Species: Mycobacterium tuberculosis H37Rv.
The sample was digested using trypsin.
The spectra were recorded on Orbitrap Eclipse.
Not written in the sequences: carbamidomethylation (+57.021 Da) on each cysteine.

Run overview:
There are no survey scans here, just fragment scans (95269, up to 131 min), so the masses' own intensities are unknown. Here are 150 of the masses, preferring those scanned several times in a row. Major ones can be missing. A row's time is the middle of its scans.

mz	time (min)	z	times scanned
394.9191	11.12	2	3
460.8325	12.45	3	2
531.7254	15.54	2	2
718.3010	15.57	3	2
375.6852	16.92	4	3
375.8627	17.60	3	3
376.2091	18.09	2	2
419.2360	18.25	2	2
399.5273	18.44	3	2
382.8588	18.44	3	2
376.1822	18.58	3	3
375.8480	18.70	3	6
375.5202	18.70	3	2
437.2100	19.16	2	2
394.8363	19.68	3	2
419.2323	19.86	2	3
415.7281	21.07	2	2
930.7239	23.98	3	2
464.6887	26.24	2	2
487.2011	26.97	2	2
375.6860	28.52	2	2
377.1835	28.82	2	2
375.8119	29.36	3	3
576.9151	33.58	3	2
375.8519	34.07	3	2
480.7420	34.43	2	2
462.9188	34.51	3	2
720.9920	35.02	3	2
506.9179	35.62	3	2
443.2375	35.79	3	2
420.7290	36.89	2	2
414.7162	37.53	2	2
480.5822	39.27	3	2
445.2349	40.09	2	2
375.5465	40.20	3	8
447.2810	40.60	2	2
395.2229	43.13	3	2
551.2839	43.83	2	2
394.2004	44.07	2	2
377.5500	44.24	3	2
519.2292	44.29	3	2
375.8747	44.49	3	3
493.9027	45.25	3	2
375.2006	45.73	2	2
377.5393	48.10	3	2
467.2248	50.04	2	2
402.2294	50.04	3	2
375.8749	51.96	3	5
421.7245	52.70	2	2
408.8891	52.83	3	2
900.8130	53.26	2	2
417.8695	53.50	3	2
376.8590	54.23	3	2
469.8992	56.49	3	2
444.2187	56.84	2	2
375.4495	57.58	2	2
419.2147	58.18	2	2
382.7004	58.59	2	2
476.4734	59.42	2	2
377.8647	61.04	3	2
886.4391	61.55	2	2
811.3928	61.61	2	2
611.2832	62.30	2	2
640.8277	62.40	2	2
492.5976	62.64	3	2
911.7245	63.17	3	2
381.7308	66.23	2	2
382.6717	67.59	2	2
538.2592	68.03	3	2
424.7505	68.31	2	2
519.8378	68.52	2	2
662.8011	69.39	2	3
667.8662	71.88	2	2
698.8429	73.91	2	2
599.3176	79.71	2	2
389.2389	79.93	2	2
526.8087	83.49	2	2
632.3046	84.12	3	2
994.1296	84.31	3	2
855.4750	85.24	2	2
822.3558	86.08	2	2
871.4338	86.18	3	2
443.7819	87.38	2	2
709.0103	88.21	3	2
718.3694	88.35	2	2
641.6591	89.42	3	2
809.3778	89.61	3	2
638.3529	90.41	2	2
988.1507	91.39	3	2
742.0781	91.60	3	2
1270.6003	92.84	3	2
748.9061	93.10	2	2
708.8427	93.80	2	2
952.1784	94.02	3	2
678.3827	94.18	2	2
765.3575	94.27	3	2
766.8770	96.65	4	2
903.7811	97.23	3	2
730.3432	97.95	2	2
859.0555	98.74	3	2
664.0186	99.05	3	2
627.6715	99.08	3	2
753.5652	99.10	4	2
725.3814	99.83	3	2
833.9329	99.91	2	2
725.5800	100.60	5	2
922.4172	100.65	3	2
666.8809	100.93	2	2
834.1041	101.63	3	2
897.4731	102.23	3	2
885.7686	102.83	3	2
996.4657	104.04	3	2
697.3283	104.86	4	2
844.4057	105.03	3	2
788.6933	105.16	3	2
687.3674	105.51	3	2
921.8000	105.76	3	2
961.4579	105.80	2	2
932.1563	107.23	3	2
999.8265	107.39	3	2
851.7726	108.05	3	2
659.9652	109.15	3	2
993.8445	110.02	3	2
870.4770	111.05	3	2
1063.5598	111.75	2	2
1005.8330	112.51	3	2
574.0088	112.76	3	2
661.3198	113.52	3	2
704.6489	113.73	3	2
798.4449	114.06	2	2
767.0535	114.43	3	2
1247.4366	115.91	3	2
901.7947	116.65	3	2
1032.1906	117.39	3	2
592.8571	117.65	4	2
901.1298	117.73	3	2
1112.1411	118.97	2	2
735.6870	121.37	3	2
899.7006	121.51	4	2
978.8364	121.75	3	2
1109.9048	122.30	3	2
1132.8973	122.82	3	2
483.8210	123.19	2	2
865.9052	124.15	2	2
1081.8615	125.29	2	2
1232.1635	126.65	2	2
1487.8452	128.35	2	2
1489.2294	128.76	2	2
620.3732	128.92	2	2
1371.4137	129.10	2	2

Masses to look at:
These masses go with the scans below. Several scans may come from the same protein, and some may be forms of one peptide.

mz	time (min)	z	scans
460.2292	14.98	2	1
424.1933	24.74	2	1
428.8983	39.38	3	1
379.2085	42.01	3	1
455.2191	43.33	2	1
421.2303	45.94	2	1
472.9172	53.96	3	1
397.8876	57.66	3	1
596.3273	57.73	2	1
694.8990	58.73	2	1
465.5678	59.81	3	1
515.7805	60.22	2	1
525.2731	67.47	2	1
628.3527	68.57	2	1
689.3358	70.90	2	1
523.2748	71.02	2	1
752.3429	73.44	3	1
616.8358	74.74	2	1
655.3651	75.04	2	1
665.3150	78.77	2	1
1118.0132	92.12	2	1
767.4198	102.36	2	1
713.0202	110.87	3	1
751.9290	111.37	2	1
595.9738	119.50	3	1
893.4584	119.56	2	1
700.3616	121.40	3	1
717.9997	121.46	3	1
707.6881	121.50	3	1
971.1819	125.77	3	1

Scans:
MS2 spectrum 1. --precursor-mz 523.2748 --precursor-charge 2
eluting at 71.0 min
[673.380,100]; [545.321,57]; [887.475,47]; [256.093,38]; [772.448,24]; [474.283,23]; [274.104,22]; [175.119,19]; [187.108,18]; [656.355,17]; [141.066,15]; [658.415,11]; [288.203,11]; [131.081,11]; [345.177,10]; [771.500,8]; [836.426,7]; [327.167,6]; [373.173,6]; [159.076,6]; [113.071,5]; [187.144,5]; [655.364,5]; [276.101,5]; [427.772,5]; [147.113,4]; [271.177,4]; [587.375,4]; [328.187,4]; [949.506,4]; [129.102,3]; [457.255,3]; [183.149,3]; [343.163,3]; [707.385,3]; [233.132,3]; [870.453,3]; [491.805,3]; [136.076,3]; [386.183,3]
Fragment matches: 673.380 is y5, 545.321 is y4, 887.475 is y7, 256.093 is b3-H2O, 772.448 is y6, 474.283 is y3, 274.104 is b3, 175.119 is y1, 656.355 is y5-NH3, 141.066 is b2-H2O, 288.203 is y2, 131.081 is a2, 345.177 is a4, 373.173 is b4, 159.076 is b2, 271.177 is y2-NH3, 457.255 is y3-NH3, 343.163 is internal DVQ, 870.453 is y7-NH3, 386.183 is internal QAW
Best candidate: GTDVQAWIR (almost certain)
Source protein: Lysozyme C (LYZ, P00698, Gallus gallus), a common contaminant
Further peaks fit a co-eluting peptide: GAM(+15.99)IAVELVK (2+), giving 147.113 is y1, 276.101 is b3, 587.375 is y5, 658.415 is y6, 771.500 is y7

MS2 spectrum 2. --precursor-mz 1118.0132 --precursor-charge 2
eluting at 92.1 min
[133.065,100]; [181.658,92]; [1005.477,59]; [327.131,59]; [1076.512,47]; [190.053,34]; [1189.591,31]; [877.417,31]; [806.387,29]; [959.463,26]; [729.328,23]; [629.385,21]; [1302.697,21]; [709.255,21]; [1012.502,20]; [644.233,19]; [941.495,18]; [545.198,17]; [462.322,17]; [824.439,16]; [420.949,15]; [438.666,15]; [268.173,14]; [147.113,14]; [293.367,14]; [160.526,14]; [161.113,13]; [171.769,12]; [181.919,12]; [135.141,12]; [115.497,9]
Fragment matches: 1005.477 is y8, 327.131 is internal PGGD, 1076.512 is y9, 190.053 is b1, 1189.591 is y10, 877.417 is y7, 806.387 is y6, 959.463 is y18 2+, 1302.697 is y11, 644.233 is b6, 545.198 is internal PGGDMS, 147.113 is y1
Best candidate: (+42.01)-M(+15.99)QPGGDMSALLAQAQQM(+15.99)QQK (almost certain)
Source protein: Nucleoid-associated protein Rv3716c (Rv3716c, P9WNR9)

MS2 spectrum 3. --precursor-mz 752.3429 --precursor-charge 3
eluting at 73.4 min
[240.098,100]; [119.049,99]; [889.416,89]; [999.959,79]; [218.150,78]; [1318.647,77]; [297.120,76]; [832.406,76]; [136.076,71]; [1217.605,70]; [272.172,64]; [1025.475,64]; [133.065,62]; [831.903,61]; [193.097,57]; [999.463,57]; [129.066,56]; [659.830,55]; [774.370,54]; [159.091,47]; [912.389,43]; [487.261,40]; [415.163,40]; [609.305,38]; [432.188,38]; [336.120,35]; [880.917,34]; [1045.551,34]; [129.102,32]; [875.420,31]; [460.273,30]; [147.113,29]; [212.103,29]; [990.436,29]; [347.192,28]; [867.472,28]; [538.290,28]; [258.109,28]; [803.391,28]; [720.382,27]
Fragment matches: 240.098 is b2-H2O, 889.416 is y16 2+, 999.959 is y18 2+ isotope, 218.150 is y2, 1318.647 is y12, 297.120 is b3-H2O, 832.406 is y15 2+ isotope, 136.076 is imm Y, 1217.605 is y11, 831.903 is y15 2+, 999.463 is y18 2+, 659.830 is y12 2+, 159.091 is imm W, 609.305 is y11 2+, 336.120 is internal GYD, 1045.551 is y9, 129.102 is y1-H2O, 460.273 is y4, 147.113 is y1, 347.192 is y3, 258.109 is b2, 803.391 is y14 2+
Best candidate: EQGYDGTWTGDDNIDKLEAK (almost certain)
Source protein: Sulfite reductase [ferredoxin] (sir, P9WJ03)

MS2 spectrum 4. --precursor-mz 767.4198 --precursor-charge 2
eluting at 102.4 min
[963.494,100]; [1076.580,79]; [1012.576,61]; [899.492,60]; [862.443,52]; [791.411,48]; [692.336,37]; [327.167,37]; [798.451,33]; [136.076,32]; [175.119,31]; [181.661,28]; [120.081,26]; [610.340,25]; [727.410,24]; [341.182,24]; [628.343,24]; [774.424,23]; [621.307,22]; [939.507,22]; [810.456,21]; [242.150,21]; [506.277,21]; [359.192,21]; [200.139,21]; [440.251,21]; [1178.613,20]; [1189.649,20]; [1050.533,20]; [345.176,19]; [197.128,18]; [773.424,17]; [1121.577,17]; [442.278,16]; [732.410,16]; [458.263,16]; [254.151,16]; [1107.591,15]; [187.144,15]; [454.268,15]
Fragment matches: 963.494 is y9, 1076.580 is y10, 1012.576 is y10-CH4SO, 899.492 is y9-CH4SO, 862.443 is y8, 791.411 is y7, 692.336 is y6, 327.167 is b4-H2O, 798.451 is y8-CH4SO, 175.119 is y1, 727.410 is y7-CH4SO, 628.343 is y6-CH4SO, 621.307 is y5, 242.150 is internal AVA, 506.277 is y4, 359.192 is internal SGTI, 440.251 is b5-H2O, 1189.649 is y11, 345.176 is b4, 442.278 is y4-CH4SO, 458.263 is b5
Best candidate: VSGTILTAVADLM(+15.99)AR (almost certain)
Source protein: Sulfite reductase [ferredoxin] (sir, P9WJ03)

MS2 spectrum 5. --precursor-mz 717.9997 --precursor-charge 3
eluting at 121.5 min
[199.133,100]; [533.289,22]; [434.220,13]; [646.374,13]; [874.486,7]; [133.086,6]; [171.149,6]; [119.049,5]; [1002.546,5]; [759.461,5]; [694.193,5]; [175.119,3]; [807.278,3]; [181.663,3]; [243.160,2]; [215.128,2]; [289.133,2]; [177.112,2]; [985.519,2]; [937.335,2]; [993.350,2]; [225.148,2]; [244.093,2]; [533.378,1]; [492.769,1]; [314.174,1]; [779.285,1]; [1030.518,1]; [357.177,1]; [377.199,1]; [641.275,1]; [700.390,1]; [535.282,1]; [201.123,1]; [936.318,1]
Fragment matches: 533.289 is y5, 434.220 is y4, 646.374 is y6, 874.486 is y8, 171.149 is a2, 1002.546 is y9, 759.461 is y7, 694.193 is b6, 175.119 is y1, 807.278 is b7, 289.133 is y2-NH3, 985.519 is y9-NH3, 492.769 is y9-H2O 2+, 314.174 is b3, 779.285 is a7, 357.177 is internal LQD, 377.199 is y3, 936.318 is b8
Best candidate: VVDPDDIETLQDLIVGAMR and an iron(III) ion in place of three protons (+52.911 Da), position not fixed by the fragments (highly likely)
Source protein: Nucleoid-associated protein Rv3716c (Rv3716c, P9WNR9)

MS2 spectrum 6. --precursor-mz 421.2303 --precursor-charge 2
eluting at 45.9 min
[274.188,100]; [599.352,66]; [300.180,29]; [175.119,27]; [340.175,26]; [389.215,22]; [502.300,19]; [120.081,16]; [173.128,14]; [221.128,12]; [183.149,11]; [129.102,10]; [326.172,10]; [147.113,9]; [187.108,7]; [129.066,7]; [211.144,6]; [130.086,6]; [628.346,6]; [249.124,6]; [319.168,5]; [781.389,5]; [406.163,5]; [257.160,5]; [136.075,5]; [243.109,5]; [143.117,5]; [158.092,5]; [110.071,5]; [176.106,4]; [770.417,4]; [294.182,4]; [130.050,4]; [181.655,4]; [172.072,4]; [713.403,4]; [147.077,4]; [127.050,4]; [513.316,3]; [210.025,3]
Fragment matches: 274.188 is y2, 599.352 is y5, 300.180 is y5 2+, 175.119 is y1, 389.215 is y3, 502.300 is y4, 183.149 is internal PL-CO, 326.172 is internal PLD, 129.066 is b2, 211.144 is internal PL, 257.160 is y2-NH3, 243.109 is b3, 158.092 is y1-NH3, 770.417 is y7, 172.072 is internal GN
Best candidate: AGNPLDVR (almost certain)
Source protein: Sulfite reductase [ferredoxin] (sir, P9WJ03)

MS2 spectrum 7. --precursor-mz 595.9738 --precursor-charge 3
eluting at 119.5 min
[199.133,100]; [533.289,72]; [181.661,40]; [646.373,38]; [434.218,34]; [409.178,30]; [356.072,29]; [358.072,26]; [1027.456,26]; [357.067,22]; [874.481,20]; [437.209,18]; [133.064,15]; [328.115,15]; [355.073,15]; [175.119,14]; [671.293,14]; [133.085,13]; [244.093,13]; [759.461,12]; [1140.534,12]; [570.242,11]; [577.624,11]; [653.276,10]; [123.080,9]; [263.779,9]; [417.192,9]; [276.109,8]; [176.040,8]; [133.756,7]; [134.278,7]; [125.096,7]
Against scan 5, the neutral mass is about 366.08 Da lighter. Shared peaks include scan 5's y1, y4, y5, y6, y7 and y8. Shifted by that mass: scan 5's b6 to 328.115 (b3 here), b8 to 570.242 (b5 here).
Fragment matches: 533.289 is y5, 646.373 is y6, 434.218 is y4, 1027.456 is b9, 874.481 is y8, 328.115 is b3, 175.119 is y1, 671.293 is b6, 244.093 is internal QD, 759.461 is y7, 1140.534 is b10, 570.242 is b5, 653.276 is b6-H2O, 417.192 is y4-NH3
Best candidate: PDDIETLQDLIVGAMR (almost certain)
Source protein: Nucleoid-associated protein Rv3716c (Rv3716c, P9WNR9)

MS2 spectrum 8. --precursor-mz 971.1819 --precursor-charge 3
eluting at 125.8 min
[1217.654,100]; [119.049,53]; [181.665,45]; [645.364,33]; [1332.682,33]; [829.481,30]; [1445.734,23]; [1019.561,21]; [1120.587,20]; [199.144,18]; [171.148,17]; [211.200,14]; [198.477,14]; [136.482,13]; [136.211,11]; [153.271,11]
Fragment matches: 1217.654 is y10, 645.364 is y5, 1332.682 is y11, 829.481 is y7, 1019.561 is y8, 1120.587 is y9, 199.144 is b2, 171.148 is a2
Best candidate: VVLGSPLAGESLDEVLDPTW(+3.99)AIEEIVR (about even)
Source protein: Sulfite reductase [ferredoxin] (sir, P9WJ03), if the peptide is right

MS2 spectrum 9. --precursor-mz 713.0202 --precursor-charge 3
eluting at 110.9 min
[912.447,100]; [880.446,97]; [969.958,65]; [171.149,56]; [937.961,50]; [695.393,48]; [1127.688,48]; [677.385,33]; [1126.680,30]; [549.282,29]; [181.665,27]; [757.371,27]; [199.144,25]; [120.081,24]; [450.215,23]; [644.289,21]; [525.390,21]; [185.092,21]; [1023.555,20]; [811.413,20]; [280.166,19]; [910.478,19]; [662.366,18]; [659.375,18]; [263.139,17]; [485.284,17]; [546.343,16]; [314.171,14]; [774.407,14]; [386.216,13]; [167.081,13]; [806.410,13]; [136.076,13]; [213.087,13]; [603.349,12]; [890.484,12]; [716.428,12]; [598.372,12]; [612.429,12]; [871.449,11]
Fragment matches: 912.447 is y16 2+, 880.446 is y16-CH4SO 2+, 969.958 is y17 2+, 171.149 is a2, 937.961 is y17-CH4SO 2+, 549.282 is y5, 199.144 is b2, 450.215 is y4, 662.366 is y6, 485.284 is y5-CH4SO, 314.171 is b3, 774.407 is y14-CH4SO 2+, 386.216 is y4-CH4SO, 806.410 is y14 2+, 890.484 is y8, 598.372 is y6-CH4SO
Best candidate: VVDPDDIETLQDLIVGAM(+15.99)R + a sodium ion in place of a proton (+21.982 Da) (site open) (about even)
Source protein: Nucleoid-associated protein Rv3716c (Rv3716c, P9WNR9), if the peptide is right

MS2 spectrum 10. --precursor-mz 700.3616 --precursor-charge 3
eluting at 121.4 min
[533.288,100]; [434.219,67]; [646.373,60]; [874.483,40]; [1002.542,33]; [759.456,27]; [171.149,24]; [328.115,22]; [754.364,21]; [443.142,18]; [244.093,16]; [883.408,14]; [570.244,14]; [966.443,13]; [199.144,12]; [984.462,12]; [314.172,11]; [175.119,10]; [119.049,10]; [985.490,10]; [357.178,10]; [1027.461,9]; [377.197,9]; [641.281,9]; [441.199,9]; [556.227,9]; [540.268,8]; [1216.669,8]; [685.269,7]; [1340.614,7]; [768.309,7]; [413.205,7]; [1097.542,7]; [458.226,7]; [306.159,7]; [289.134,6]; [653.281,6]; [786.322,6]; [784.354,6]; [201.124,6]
Compared with scan 5, the neutral mass is about 52.91 Da lighter. Recurring here: scan 5's y1, y3, y4, y5, y6, y7, y8 and y9. Shifted by that mass: that scan's b6 to 641.281, b7 to 754.364, b8 to 883.408.
Fragment matches: 533.288 is y5, 434.219 is y4, 646.373 is y6, 874.483 is y8, 1002.542 is y9, 759.456 is y7, 171.149 is a2, 328.115 is internal DPD, 754.364 is b7, 443.142 is internal DPDD, 244.093 is internal QD, 883.408 is b8, 570.244 is internal PDDIE, 966.443 is b9-H2O, 199.144 is b2, 984.462 is b9, 314.172 is b3, 175.119 is y1, 357.178 is internal LQD, 377.197 is y3, 641.281 is b6, 441.199 is internal PDDI, 1216.669 is y11, 1340.614 is b12, 1097.542 is b10, 458.226 is internal TLQD, 306.159 is y2, 289.134 is y2-NH3
Best candidate: VVDPDDIETLQDLIVGAMR (almost certain)
Source protein: Nucleoid-associated protein Rv3716c (Rv3716c, P9WNR9)

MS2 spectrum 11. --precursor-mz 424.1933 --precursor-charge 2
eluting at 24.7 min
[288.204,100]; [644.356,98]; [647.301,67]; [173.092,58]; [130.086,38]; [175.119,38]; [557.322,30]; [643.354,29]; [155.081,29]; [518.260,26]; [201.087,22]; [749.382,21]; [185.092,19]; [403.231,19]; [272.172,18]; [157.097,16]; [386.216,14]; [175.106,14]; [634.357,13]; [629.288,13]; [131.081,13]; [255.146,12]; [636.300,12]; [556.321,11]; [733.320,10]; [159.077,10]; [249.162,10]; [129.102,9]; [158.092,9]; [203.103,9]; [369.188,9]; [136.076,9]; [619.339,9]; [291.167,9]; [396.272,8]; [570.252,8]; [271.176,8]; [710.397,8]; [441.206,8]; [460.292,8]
Fragment matches: 288.204 is y2, 647.301 is y5, 173.092 is a2, 175.119 is y1, 518.260 is y4, 201.087 is b2, 403.231 is y3, 629.288 is y5-H2O, 158.092 is y1-NH3, 271.176 is y2-NH3
Best candidate: AEEDDLR (almost certain)
Source protein: Sulfite reductase [ferredoxin] (sir, P9WJ03)

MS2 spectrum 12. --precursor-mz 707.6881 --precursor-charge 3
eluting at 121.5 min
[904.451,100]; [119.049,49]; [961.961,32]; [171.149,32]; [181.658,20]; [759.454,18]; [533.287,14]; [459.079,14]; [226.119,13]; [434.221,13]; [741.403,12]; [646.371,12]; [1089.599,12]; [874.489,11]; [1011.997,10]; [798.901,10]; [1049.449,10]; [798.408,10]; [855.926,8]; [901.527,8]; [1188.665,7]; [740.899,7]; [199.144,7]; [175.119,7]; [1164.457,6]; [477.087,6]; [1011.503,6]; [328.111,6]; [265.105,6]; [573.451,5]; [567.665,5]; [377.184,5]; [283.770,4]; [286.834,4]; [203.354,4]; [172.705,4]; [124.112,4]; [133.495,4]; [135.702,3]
Relative to scan 10, this peptide measures about 21.98 Da heavier. Shared peaks include that scan's b2, y1, y4, y5, y6, y7 and y8.
Fragment matches: 904.451 is y16 2+, 961.961 is y17 2+, 171.149 is a2, 759.454 is y7, 533.287 is y5, 434.221 is y4, 646.371 is y6, 874.489 is y8, 1011.997 is y18 2+ isotope, 798.408 is y14 2+, 855.926 is y15 2+, 740.899 is y13 2+, 199.144 is b2, 175.119 is y1, 1011.503 is y18 2+, 328.111 is internal DPD
Best candidate: VVDPDDIETLQDLIVGAMR and a sodium ion in place of a proton (+21.982 Da), position not fixed by the fragments (highly likely)
Source protein: Nucleoid-associated protein Rv3716c (Rv3716c, P9WNR9)

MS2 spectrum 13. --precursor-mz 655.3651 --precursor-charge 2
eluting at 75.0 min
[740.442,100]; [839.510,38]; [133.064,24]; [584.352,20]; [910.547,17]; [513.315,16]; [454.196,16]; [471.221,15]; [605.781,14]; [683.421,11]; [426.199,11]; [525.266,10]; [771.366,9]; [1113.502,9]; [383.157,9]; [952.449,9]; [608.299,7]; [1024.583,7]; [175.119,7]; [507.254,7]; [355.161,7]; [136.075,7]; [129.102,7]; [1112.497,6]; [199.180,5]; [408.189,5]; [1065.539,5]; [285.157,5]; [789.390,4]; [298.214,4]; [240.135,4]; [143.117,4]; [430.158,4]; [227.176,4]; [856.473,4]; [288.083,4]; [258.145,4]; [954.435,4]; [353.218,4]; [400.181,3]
Fragment matches: 740.442 is y8, 839.510 is y9, 584.352 is y6, 910.547 is y10, 513.315 is y5, 454.196 is b5-NH3, 471.221 is b5, 683.421 is y7, 383.157 is b4-NH3, 1024.583 is y11, 175.119 is y1, 285.157 is internal GLN, 258.145 is a3, 353.218 is internal APIA, 400.181 is b4
Best candidate: N(+0.98)GLNAVGVAPIAGR (highly likely) / NGLN(+0.98)AVGVAPIAGR (less likely)
The doubt is over which residue is modified.
Source protein: Sulfite reductase [ferredoxin] (sir, P9WJ03)

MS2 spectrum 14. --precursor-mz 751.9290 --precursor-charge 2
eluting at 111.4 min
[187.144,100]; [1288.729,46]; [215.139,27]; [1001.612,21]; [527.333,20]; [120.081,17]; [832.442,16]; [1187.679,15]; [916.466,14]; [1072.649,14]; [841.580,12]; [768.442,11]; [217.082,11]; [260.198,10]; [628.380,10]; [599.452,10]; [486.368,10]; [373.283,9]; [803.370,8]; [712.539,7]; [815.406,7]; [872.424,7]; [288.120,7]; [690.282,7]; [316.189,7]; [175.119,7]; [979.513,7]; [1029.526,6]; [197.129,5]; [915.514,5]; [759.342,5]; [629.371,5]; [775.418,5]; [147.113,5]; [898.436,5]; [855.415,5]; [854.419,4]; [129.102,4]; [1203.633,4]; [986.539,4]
Fragment matches: 187.144 is a2, 1288.729 is y11, 215.139 is b2, 1001.612 is y8, 1187.679 is y10, 1072.649 is y9, 841.580 is y7, 217.082 is internal TD, 260.198 is y2, 599.452 is y5, 486.368 is y4, 373.283 is y3, 712.539 is y6, 288.120 is internal TDA, 316.189 is b3, 197.129 is b2-H2O, 147.113 is y1, 129.102 is y1-H2O
Best candidate: TITDACEILLILK (almost certain)
Source protein: Putative acyl-[acyl-carrier-protein] desaturase DesA2 (desA2, P9WNZ5)

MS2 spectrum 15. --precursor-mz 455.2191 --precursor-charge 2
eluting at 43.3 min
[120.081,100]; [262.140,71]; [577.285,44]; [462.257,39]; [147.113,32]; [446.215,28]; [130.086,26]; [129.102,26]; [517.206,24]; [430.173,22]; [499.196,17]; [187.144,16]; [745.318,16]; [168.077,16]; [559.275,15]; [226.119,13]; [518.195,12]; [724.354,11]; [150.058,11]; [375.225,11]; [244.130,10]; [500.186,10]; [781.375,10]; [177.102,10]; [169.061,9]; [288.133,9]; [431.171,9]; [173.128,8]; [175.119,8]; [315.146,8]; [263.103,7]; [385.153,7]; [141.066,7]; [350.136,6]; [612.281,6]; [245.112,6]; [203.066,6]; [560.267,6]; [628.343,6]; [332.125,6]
Fragment matches: 120.081 is imm F, 262.140 is y2, 577.285 is y5, 462.257 is y4, 147.113 is y1, 446.215 is parent-H2O 2+, 130.086 is y1-NH3, 129.102 is y1-H2O, 517.206 is b5-H2O, 430.173 is b4-H2O, 745.318 is b7-H2O, 168.077 is b2-H2O, 559.275 is y5-H2O, 724.354 is y6, 375.225 is y3, 244.130 is y2-H2O, 781.375 is y7, 169.061 is b2-NH3, 315.146 is b3-H2O, 263.103 is internal FD, 350.136 is internal FDS, 245.112 is y2-NH3, 203.066 is internal DS, 332.125 is internal FDS-H2O
Best candidate: QGFDSIDK (almost certain)
Source protein: Sulfite reductase [ferredoxin] (sir, P9WJ03)

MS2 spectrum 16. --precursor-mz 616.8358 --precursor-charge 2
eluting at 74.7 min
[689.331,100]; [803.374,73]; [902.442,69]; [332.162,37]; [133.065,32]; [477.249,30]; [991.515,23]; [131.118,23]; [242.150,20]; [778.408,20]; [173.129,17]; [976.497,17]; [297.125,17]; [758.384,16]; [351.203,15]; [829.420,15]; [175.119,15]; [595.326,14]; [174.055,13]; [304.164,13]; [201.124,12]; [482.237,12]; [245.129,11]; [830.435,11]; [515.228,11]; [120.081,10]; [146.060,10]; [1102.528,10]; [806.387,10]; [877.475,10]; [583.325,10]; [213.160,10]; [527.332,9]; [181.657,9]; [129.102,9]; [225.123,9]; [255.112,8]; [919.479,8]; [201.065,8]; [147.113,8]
Fragment matches: 991.515 is y10, 242.150 is b2, 778.408 is y8, 351.203 is y3, 120.081 is imm F, 877.475 is y9, 129.102 is y1-H2O, 225.123 is b2-NH3, 147.113 is y1
Best candidate: LQNVADAGIFGK (highly likely)
Source protein: Putative acyl-[acyl-carrier-protein] desaturase DesA2 (desA2, P9WNZ5)

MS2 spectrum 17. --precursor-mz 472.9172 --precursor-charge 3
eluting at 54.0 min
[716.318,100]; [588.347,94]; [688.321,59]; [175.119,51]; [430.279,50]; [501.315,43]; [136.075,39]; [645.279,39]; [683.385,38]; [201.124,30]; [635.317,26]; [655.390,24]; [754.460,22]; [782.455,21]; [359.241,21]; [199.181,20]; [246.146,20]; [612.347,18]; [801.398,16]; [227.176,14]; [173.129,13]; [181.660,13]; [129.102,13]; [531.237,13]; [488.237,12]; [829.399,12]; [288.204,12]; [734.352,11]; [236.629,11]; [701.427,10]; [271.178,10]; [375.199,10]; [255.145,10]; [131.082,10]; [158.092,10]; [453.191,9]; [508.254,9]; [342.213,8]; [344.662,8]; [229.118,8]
Fragment matches: 716.318 is b7, 588.347 is y6, 688.321 is a7, 175.119 is y1, 430.279 is y4, 501.315 is y5, 645.279 is b6, 201.124 is internal LS, 754.460 is y8-H2O, 359.241 is y3, 173.129 is internal LS-CO, 531.237 is b4, 829.399 is b8, 288.204 is y2, 701.427 is y7, 271.178 is y2-NH3, 158.092 is y1-NH3, 342.213 is y3-NH3
Best candidate: VRCDGGALSAAALR (almost certain)
Source protein: Sulfite reductase [ferredoxin] (sir, P9WJ03)
Further peaks fit a co-eluting peptide: VRDLGAAVYPAER (3+), giving 375.199 is y3, 612.347 is b6, 635.317 is y5, 683.385 is b7, 782.455 is b8

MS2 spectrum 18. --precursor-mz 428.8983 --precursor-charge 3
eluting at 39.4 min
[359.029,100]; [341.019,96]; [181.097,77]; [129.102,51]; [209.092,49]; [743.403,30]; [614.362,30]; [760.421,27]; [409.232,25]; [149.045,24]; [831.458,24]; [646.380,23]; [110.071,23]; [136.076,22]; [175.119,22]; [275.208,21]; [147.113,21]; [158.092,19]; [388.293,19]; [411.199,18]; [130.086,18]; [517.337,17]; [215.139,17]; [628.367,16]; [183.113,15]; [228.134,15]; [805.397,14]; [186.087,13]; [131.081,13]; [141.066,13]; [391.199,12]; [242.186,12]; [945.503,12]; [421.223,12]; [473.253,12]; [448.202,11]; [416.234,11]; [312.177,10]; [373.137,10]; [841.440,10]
Fragment matches: 129.102 is y1-H2O, 209.092 is b2-H2O, 743.403 is y6-NH3, 760.421 is y6, 831.458 is y7, 646.380 is y5, 275.208 is y2, 147.113 is y1, 388.293 is y3, 130.086 is y1-NH3, 517.337 is y4, 628.367 is y5-H2O, 945.503 is y8, 473.253 is y8 2+, 416.234 is y7 2+, 373.137 is internal NEE
Best candidate: EPLNANEELKK (almost certain)
Source protein: Sulfite reductase [ferredoxin] (sir, P9WJ03)

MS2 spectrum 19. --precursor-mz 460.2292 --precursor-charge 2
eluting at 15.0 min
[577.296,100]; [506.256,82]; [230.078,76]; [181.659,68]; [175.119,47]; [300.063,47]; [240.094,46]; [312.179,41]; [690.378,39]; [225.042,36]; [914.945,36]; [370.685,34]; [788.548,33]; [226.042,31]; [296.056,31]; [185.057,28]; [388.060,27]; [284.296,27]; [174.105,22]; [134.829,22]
Fragment matches: 577.296 is y5, 506.256 is y4, 230.078 is b2, 175.119 is y1, 312.179 is y2, 690.378 is y6
Best candidate: DNLAGHHR (almost certain)
Source protein: Putative acyl-[acyl-carrier-protein] desaturase DesA2 (desA2, P9WNZ5)

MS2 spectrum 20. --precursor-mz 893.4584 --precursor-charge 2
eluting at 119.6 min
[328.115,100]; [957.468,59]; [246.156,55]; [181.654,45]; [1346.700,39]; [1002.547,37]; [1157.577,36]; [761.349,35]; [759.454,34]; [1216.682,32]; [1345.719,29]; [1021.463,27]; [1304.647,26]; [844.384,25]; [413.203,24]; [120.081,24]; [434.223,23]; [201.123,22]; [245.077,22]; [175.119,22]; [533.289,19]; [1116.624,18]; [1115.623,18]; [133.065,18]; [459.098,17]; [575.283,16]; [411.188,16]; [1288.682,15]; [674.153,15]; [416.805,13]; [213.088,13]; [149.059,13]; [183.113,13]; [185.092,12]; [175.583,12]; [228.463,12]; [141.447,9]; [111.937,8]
The same neutral mass as scan 7, at another charge and at about the same time. Shared peaks include that scan's b3, y1, y4, y5 and y7.
Fragment matches: 328.115 is b3, 1002.547 is y9, 759.454 is y7, 1216.682 is y11, 1345.719 is y12, 434.223 is y4, 175.119 is y1, 533.289 is y5, 1116.624 is y10 isotope, 1115.623 is y10, 213.088 is b2, 185.092 is a2
Best candidate: PDDIETLQDLIVGAMR (almost certain)
Source protein: Nucleoid-associated protein Rv3716c (Rv3716c, P9WNR9)

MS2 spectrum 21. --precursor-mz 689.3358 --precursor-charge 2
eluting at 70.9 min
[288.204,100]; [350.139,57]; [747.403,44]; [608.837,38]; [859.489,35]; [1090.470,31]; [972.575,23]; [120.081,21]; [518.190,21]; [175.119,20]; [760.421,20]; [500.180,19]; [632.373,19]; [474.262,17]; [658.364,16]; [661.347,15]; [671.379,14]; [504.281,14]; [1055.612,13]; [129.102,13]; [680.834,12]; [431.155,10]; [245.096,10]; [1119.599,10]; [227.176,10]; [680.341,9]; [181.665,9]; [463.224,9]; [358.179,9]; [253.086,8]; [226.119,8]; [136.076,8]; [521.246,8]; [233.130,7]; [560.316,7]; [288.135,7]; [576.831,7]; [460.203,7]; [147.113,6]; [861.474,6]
Fragment matches: 288.204 is y2, 747.403 is y6, 1090.470 is b10, 120.081 is imm F, 518.190 is b5, 175.119 is y1, 500.180 is b5-H2O, 632.373 is y5, 474.262 is y8 2+, 504.281 is y4, 431.155 is b4, 288.135 is a3, 460.203 is internal DKTD
Best candidate: (-17.03)-QGFDSIDKTDLR (almost certain)
Source protein: Sulfite reductase [ferredoxin] (sir, P9WJ03)

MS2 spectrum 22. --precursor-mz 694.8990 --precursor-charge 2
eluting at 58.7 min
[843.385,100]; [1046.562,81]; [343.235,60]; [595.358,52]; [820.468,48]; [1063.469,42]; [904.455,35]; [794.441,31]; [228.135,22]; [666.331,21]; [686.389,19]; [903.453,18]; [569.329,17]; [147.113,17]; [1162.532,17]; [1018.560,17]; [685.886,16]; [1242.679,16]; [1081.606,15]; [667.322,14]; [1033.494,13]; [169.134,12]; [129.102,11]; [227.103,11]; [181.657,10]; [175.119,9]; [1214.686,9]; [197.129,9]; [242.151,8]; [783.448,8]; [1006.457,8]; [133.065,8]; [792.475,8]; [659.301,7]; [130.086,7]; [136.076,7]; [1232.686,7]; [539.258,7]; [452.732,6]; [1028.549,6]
Fragment matches: 1046.562 is b10, 343.235 is y3, 595.358 is b5, 820.468 is b8, 794.441 is y8, 686.389 is parent-NH3 2+, 569.329 is y5, 147.113 is y1, 1242.679 is b12, 169.134 is internal PV-CO, 129.102 is y1-H2O, 227.103 is internal PE, 1214.686 is y12-H2O, 197.129 is internal PV, 792.475 is a8, 130.086 is y1-NH3, 1232.686 is y12, 1028.549 is b10-H2O
Best candidate: RPLIDGPAPEPVK (highly likely)
Source protein: Sulfite reductase [ferredoxin] (sir, P9WJ03)
Further peaks fit a co-eluting peptide: INVGYPSPEEER (2+), giving 175.119 is y1, 228.135 is b2, 659.301 is y5, 843.385 is y7, 1063.469 is y9, 1162.532 is y10

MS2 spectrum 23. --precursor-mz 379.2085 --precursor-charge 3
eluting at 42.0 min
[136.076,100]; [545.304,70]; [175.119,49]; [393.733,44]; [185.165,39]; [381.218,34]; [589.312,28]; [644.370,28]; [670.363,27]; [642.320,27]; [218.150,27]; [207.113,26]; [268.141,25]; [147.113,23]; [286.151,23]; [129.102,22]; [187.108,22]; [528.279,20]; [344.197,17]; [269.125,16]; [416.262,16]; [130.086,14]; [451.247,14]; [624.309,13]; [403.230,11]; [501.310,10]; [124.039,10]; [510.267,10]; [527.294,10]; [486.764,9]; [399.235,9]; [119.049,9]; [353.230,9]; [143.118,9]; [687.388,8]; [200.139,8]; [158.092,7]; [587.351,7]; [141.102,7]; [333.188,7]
Fragment matches: 136.076 is imm Y, 642.320 is b5, 218.150 is y2, 268.141 is b2-H2O, 147.113 is y1, 286.151 is b2, 129.102 is y1-H2O, 528.279 is b4, 269.125 is b2-NH3, 130.086 is y1-NH3, 624.309 is b5-H2O, 510.267 is b4-H2O, 399.235 is b3, 200.139 is y2-H2O
Best candidate: ERIENIYAK (almost certain)
Source protein: Sulfite reductase [ferredoxin] (sir, P9WJ03)

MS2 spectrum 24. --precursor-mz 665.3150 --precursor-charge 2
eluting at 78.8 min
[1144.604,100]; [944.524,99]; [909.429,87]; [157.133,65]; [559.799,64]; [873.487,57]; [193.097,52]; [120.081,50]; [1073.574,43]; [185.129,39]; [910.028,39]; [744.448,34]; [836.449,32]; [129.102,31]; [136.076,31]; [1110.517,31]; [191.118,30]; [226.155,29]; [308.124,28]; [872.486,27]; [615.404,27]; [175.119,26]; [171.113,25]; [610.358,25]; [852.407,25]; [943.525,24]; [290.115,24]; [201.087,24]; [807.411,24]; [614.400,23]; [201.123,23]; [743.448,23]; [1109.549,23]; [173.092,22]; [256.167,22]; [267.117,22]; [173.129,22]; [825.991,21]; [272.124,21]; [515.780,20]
Fragment matches: 909.429 is y8, 193.097 is a2, 129.102 is y1-H2O, 136.076 is imm Y, 308.124 is b3, 852.407 is y7, 290.115 is b3-H2O, 201.123 is y2-NH3, 1109.549 is y10
Best candidate: GYSLGNW(+3.99)VCAAK (less likely)
Source protein: Lysozyme C (LYZ, P00698, Gallus gallus), a common contaminant, if the peptide is right

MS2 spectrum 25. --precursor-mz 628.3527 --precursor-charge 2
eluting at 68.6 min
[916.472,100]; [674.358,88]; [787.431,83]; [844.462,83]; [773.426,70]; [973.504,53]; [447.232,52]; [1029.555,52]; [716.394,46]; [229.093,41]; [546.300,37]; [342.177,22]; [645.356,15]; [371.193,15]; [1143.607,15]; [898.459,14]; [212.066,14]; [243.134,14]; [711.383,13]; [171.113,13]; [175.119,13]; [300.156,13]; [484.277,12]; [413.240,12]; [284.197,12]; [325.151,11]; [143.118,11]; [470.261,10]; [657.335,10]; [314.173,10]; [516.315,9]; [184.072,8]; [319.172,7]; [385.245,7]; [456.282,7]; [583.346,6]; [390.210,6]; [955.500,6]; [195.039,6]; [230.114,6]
Fragment matches: no assignments
Best candidate: no reliable match

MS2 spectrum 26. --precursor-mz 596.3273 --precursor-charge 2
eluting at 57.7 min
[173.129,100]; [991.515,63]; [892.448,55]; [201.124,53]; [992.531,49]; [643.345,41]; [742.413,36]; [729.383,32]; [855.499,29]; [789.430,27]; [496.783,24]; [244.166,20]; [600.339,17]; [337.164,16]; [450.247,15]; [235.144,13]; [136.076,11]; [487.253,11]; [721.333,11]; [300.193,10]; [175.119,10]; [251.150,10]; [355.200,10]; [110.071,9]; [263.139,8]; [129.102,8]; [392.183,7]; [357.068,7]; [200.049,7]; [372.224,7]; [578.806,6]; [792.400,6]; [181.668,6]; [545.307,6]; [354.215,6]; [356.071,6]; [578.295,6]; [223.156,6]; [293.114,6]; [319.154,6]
Fragment matches: 643.345 is y5, 742.413 is y6, 855.499 is y7, 496.783 is y8 2+, 337.164 is b3, 450.247 is b4, 175.119 is y1, 110.071 is imm H, 319.154 is b3-H2O
Best candidate: AQHLVPELER (almost certain)
Source protein: Sulfite reductase [ferredoxin] (sir, P9WJ03)
Further peaks fit a co-eluting peptide: TVVYEIDQPK (2+), giving 201.124 is b2, 244.166 is y2, 300.193 is b3, 372.224 is y3, 487.253 is y4, 600.339 is y5, 729.383 is y6, 892.448 is y7, 991.515 is y8

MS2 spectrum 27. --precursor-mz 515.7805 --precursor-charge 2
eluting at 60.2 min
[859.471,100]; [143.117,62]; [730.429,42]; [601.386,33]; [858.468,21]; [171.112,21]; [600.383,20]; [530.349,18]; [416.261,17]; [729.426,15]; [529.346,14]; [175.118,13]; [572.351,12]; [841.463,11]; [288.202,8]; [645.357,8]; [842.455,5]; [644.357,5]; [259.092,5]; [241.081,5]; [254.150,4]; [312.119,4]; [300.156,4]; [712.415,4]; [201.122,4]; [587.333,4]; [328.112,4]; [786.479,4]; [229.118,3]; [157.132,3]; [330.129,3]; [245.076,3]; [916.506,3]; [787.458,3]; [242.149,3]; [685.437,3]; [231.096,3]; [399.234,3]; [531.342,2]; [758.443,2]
Fragment matches: 175.118 is y1, 572.351 is y6, 328.112 is b3-H2O, 786.479 is y8, 245.076 is b2, 685.437 is y7
Best candidate: DETIAAIAAR (highly likely)
Source protein: Putative acyl-[acyl-carrier-protein] desaturase DesA2 (desA2, P9WNZ5)
Further peaks fit a co-eluting peptide: AVEEALQIR (2+), giving 171.112 is b2, 288.202 is y2, 300.156 is b3, 416.261 is y3, 529.346 is y4, 600.383 is y5, 729.426 is y6, 858.468 is y7

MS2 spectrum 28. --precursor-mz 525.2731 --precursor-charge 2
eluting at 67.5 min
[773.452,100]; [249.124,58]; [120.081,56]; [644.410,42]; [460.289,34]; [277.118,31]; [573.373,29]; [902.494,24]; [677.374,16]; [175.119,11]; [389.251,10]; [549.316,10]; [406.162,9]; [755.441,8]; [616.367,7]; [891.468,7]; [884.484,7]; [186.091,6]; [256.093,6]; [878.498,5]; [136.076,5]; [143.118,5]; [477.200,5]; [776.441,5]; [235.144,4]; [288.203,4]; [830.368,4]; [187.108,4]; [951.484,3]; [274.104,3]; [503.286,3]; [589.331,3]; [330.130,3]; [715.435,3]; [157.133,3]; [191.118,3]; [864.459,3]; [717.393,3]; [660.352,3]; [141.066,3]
Fragment matches: 677.374 is y5, 175.119 is y1, 549.316 is y4, 891.468 is y7, 256.093 is b3-H2O, 776.441 is y6, 288.203 is y2, 274.104 is b3, 660.352 is y5-NH3, 141.066 is b2-H2O
Best candidate: GTDVQAW(+3.99)IR (about even)
Source protein: Lysozyme C (LYZ, P00698, Gallus gallus), a common contaminant, if the peptide is right

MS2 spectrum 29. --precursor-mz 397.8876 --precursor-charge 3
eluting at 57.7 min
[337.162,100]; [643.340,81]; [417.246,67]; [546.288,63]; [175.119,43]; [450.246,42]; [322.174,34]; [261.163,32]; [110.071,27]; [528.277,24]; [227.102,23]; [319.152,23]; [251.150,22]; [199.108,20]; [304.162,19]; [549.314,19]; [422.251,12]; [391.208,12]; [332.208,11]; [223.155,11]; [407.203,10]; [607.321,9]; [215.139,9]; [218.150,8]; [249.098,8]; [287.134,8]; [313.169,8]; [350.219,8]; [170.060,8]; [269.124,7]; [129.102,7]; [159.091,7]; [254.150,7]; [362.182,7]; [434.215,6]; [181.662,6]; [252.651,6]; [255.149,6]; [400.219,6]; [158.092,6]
Same neutral mass as scan 26, at another charge and at about the same time. The peaks in common include that scan's b3, b4, y1 and y5.
Fragment matches: 337.162 is b3, 643.340 is y5, 417.246 is y3, 546.288 is y4, 175.119 is y1, 450.246 is b4, 322.174 is y5 2+, 110.071 is imm H, 528.277 is y4-H2O, 227.102 is internal PE, 319.152 is b3-H2O, 251.150 is internal HL, 199.108 is internal PE-CO, 304.162 is y2, 549.314 is b5, 422.251 is a4, 223.155 is internal HL-CO, 287.134 is y2-NH3, 313.169 is y5-H2O 2+, 350.219 is internal HLV, 400.219 is y3-NH3, 158.092 is y1-NH3
Best candidate: AQHLVPELER (almost certain)
Source protein: Sulfite reductase [ferredoxin] (sir, P9WJ03)

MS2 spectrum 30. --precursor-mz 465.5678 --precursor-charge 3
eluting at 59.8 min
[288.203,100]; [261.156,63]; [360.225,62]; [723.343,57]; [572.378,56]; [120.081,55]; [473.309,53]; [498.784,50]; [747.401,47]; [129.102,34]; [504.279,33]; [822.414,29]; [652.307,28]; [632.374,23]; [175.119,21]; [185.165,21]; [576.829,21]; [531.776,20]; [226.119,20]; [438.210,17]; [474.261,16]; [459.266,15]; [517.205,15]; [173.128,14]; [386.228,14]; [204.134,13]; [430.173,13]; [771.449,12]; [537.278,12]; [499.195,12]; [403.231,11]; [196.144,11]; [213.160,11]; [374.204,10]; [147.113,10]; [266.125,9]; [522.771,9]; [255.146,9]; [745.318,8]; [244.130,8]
Relative to scan 21, the neutral mass is about 17.02 Da heavier. The peaks in common include that scan's y1, y2, y4, y5, y6 and y8 2+.
Fragment matches: 288.203 is y2, 120.081 is imm F, 747.401 is y6, 504.279 is y4, 632.374 is y5, 175.119 is y1, 531.776 is y9 2+, 474.261 is y8 2+, 517.205 is b5-H2O, 430.173 is b4-H2O, 403.231 is y3, 374.204 is y6 2+, 522.771 is y9-H2O 2+, 745.318 is b7-H2O, 244.130 is y4-NH3 2+
Best candidate: QGFDSIDKTDLR (almost certain)
Source protein: Sulfite reductase [ferredoxin] (sir, P9WJ03)
Further peaks fit a co-eluting peptide: ATHQVDAVVLVGGK (3+), giving 147.113 is y1, 204.134 is y2, 261.156 is y3, 360.225 is y4, 438.210 is b4, 473.309 is y5, 537.278 is b5, 572.378 is y6, 652.307 is b6, 723.343 is b7, 822.414 is b8

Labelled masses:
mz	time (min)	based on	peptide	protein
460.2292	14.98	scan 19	DNLAGHHR	desA2
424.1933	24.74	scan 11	AEEDDLR	sir
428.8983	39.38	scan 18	EPLNANEELKK	sir
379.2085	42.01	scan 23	ERIENIYAK	sir
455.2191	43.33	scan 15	QGFDSIDK	sir
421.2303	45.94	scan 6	AGNPLDVR	sir
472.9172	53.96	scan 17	VRCDGGALSAAALR	sir
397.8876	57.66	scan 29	AQHLVPELER	sir
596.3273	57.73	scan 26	AQHLVPELER	sir
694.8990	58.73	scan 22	RPLIDGPAPEPVK	sir
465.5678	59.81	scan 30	QGFDSIDKTDLR	sir
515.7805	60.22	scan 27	DETIAAIAAR	desA2
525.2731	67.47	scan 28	GTDVQAW(+3.99)IR (only a guess)	LYZ of Gallus gallus, a contaminant, if the peptide is right
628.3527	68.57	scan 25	unassigned	-
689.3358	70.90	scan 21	(-17.03)-QGFDSIDKTDLR	sir
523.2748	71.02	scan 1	GTDVQAWIR	LYZ of Gallus gallus, a contaminant
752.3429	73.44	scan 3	EQGYDGTWTGDDNIDKLEAK	sir
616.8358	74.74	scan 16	LQNVADAGIFGK	desA2
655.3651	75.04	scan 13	N(+0.98)GLNAVGVAPIAGR (site uncertain)	sir
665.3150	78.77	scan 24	GYSLGNW(+3.99)VCAAK (only a guess)	LYZ of Gallus gallus, a contaminant, if the peptide is right
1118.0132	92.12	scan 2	(+42.01)-M(+15.99)QPGGDMSALLAQAQQM(+15.99)QQK	Rv3716c
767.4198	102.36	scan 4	VSGTILTAVADLM(+15.99)AR	sir
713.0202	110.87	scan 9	VVDPDDIETLQDLIVGAM(+15.99)R and a sodium ion in place of a proton (+21.982 Da), position not fixed by the fragments (only a guess)	Rv3716c, if the peptide is right
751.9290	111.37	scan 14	TITDACEILLILK	desA2
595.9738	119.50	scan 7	PDDIETLQDLIVGAMR	Rv3716c
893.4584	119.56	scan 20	PDDIETLQDLIVGAMR	Rv3716c
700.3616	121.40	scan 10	VVDPDDIETLQDLIVGAMR	Rv3716c
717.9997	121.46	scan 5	VVDPDDIETLQDLIVGAMR + an iron(III) ion in place of three protons (+52.911 Da) (site open)	Rv3716c
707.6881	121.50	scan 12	VVDPDDIETLQDLIVGAMR, carrying a sodium ion in place of a proton (+21.982 Da) at an undetermined site	Rv3716c
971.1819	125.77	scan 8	VVLGSPLAGESLDEVLDPTW(+3.99)AIEEIVR (only a guess)	sir, if the peptide is right

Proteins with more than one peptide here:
- Scans 2, 5, 7, 10, 12 and 20: 3 peptides of Nucleoid-associated protein Rv3716c (Rv3716c, P9WNR9). These scans cover residues 1-20 and 61-79 of its 133 residues. Scan 9 may belong here too.
- Scans 3, 4, 6, 11, 13, 15, 17, 18, 21, 22, 23, 26, 29 and 30: 12 peptides of Sulfite reductase [ferredoxin] (sir, P9WJ03). These scans cover residues 21-60, 73-92, 98-111, 314-326, 339-367, 434-443 and 549-555 of its 555 residues. Scan 8 may belong here too.
- Scans 14, 16, 19 and 27: 4 peptides of Putative acyl-[acyl-carrier-protein] desaturase DesA2 (desA2, P9WNZ5). These scans cover residues 64-84, 209-218 and 236-247 of its 275 residues.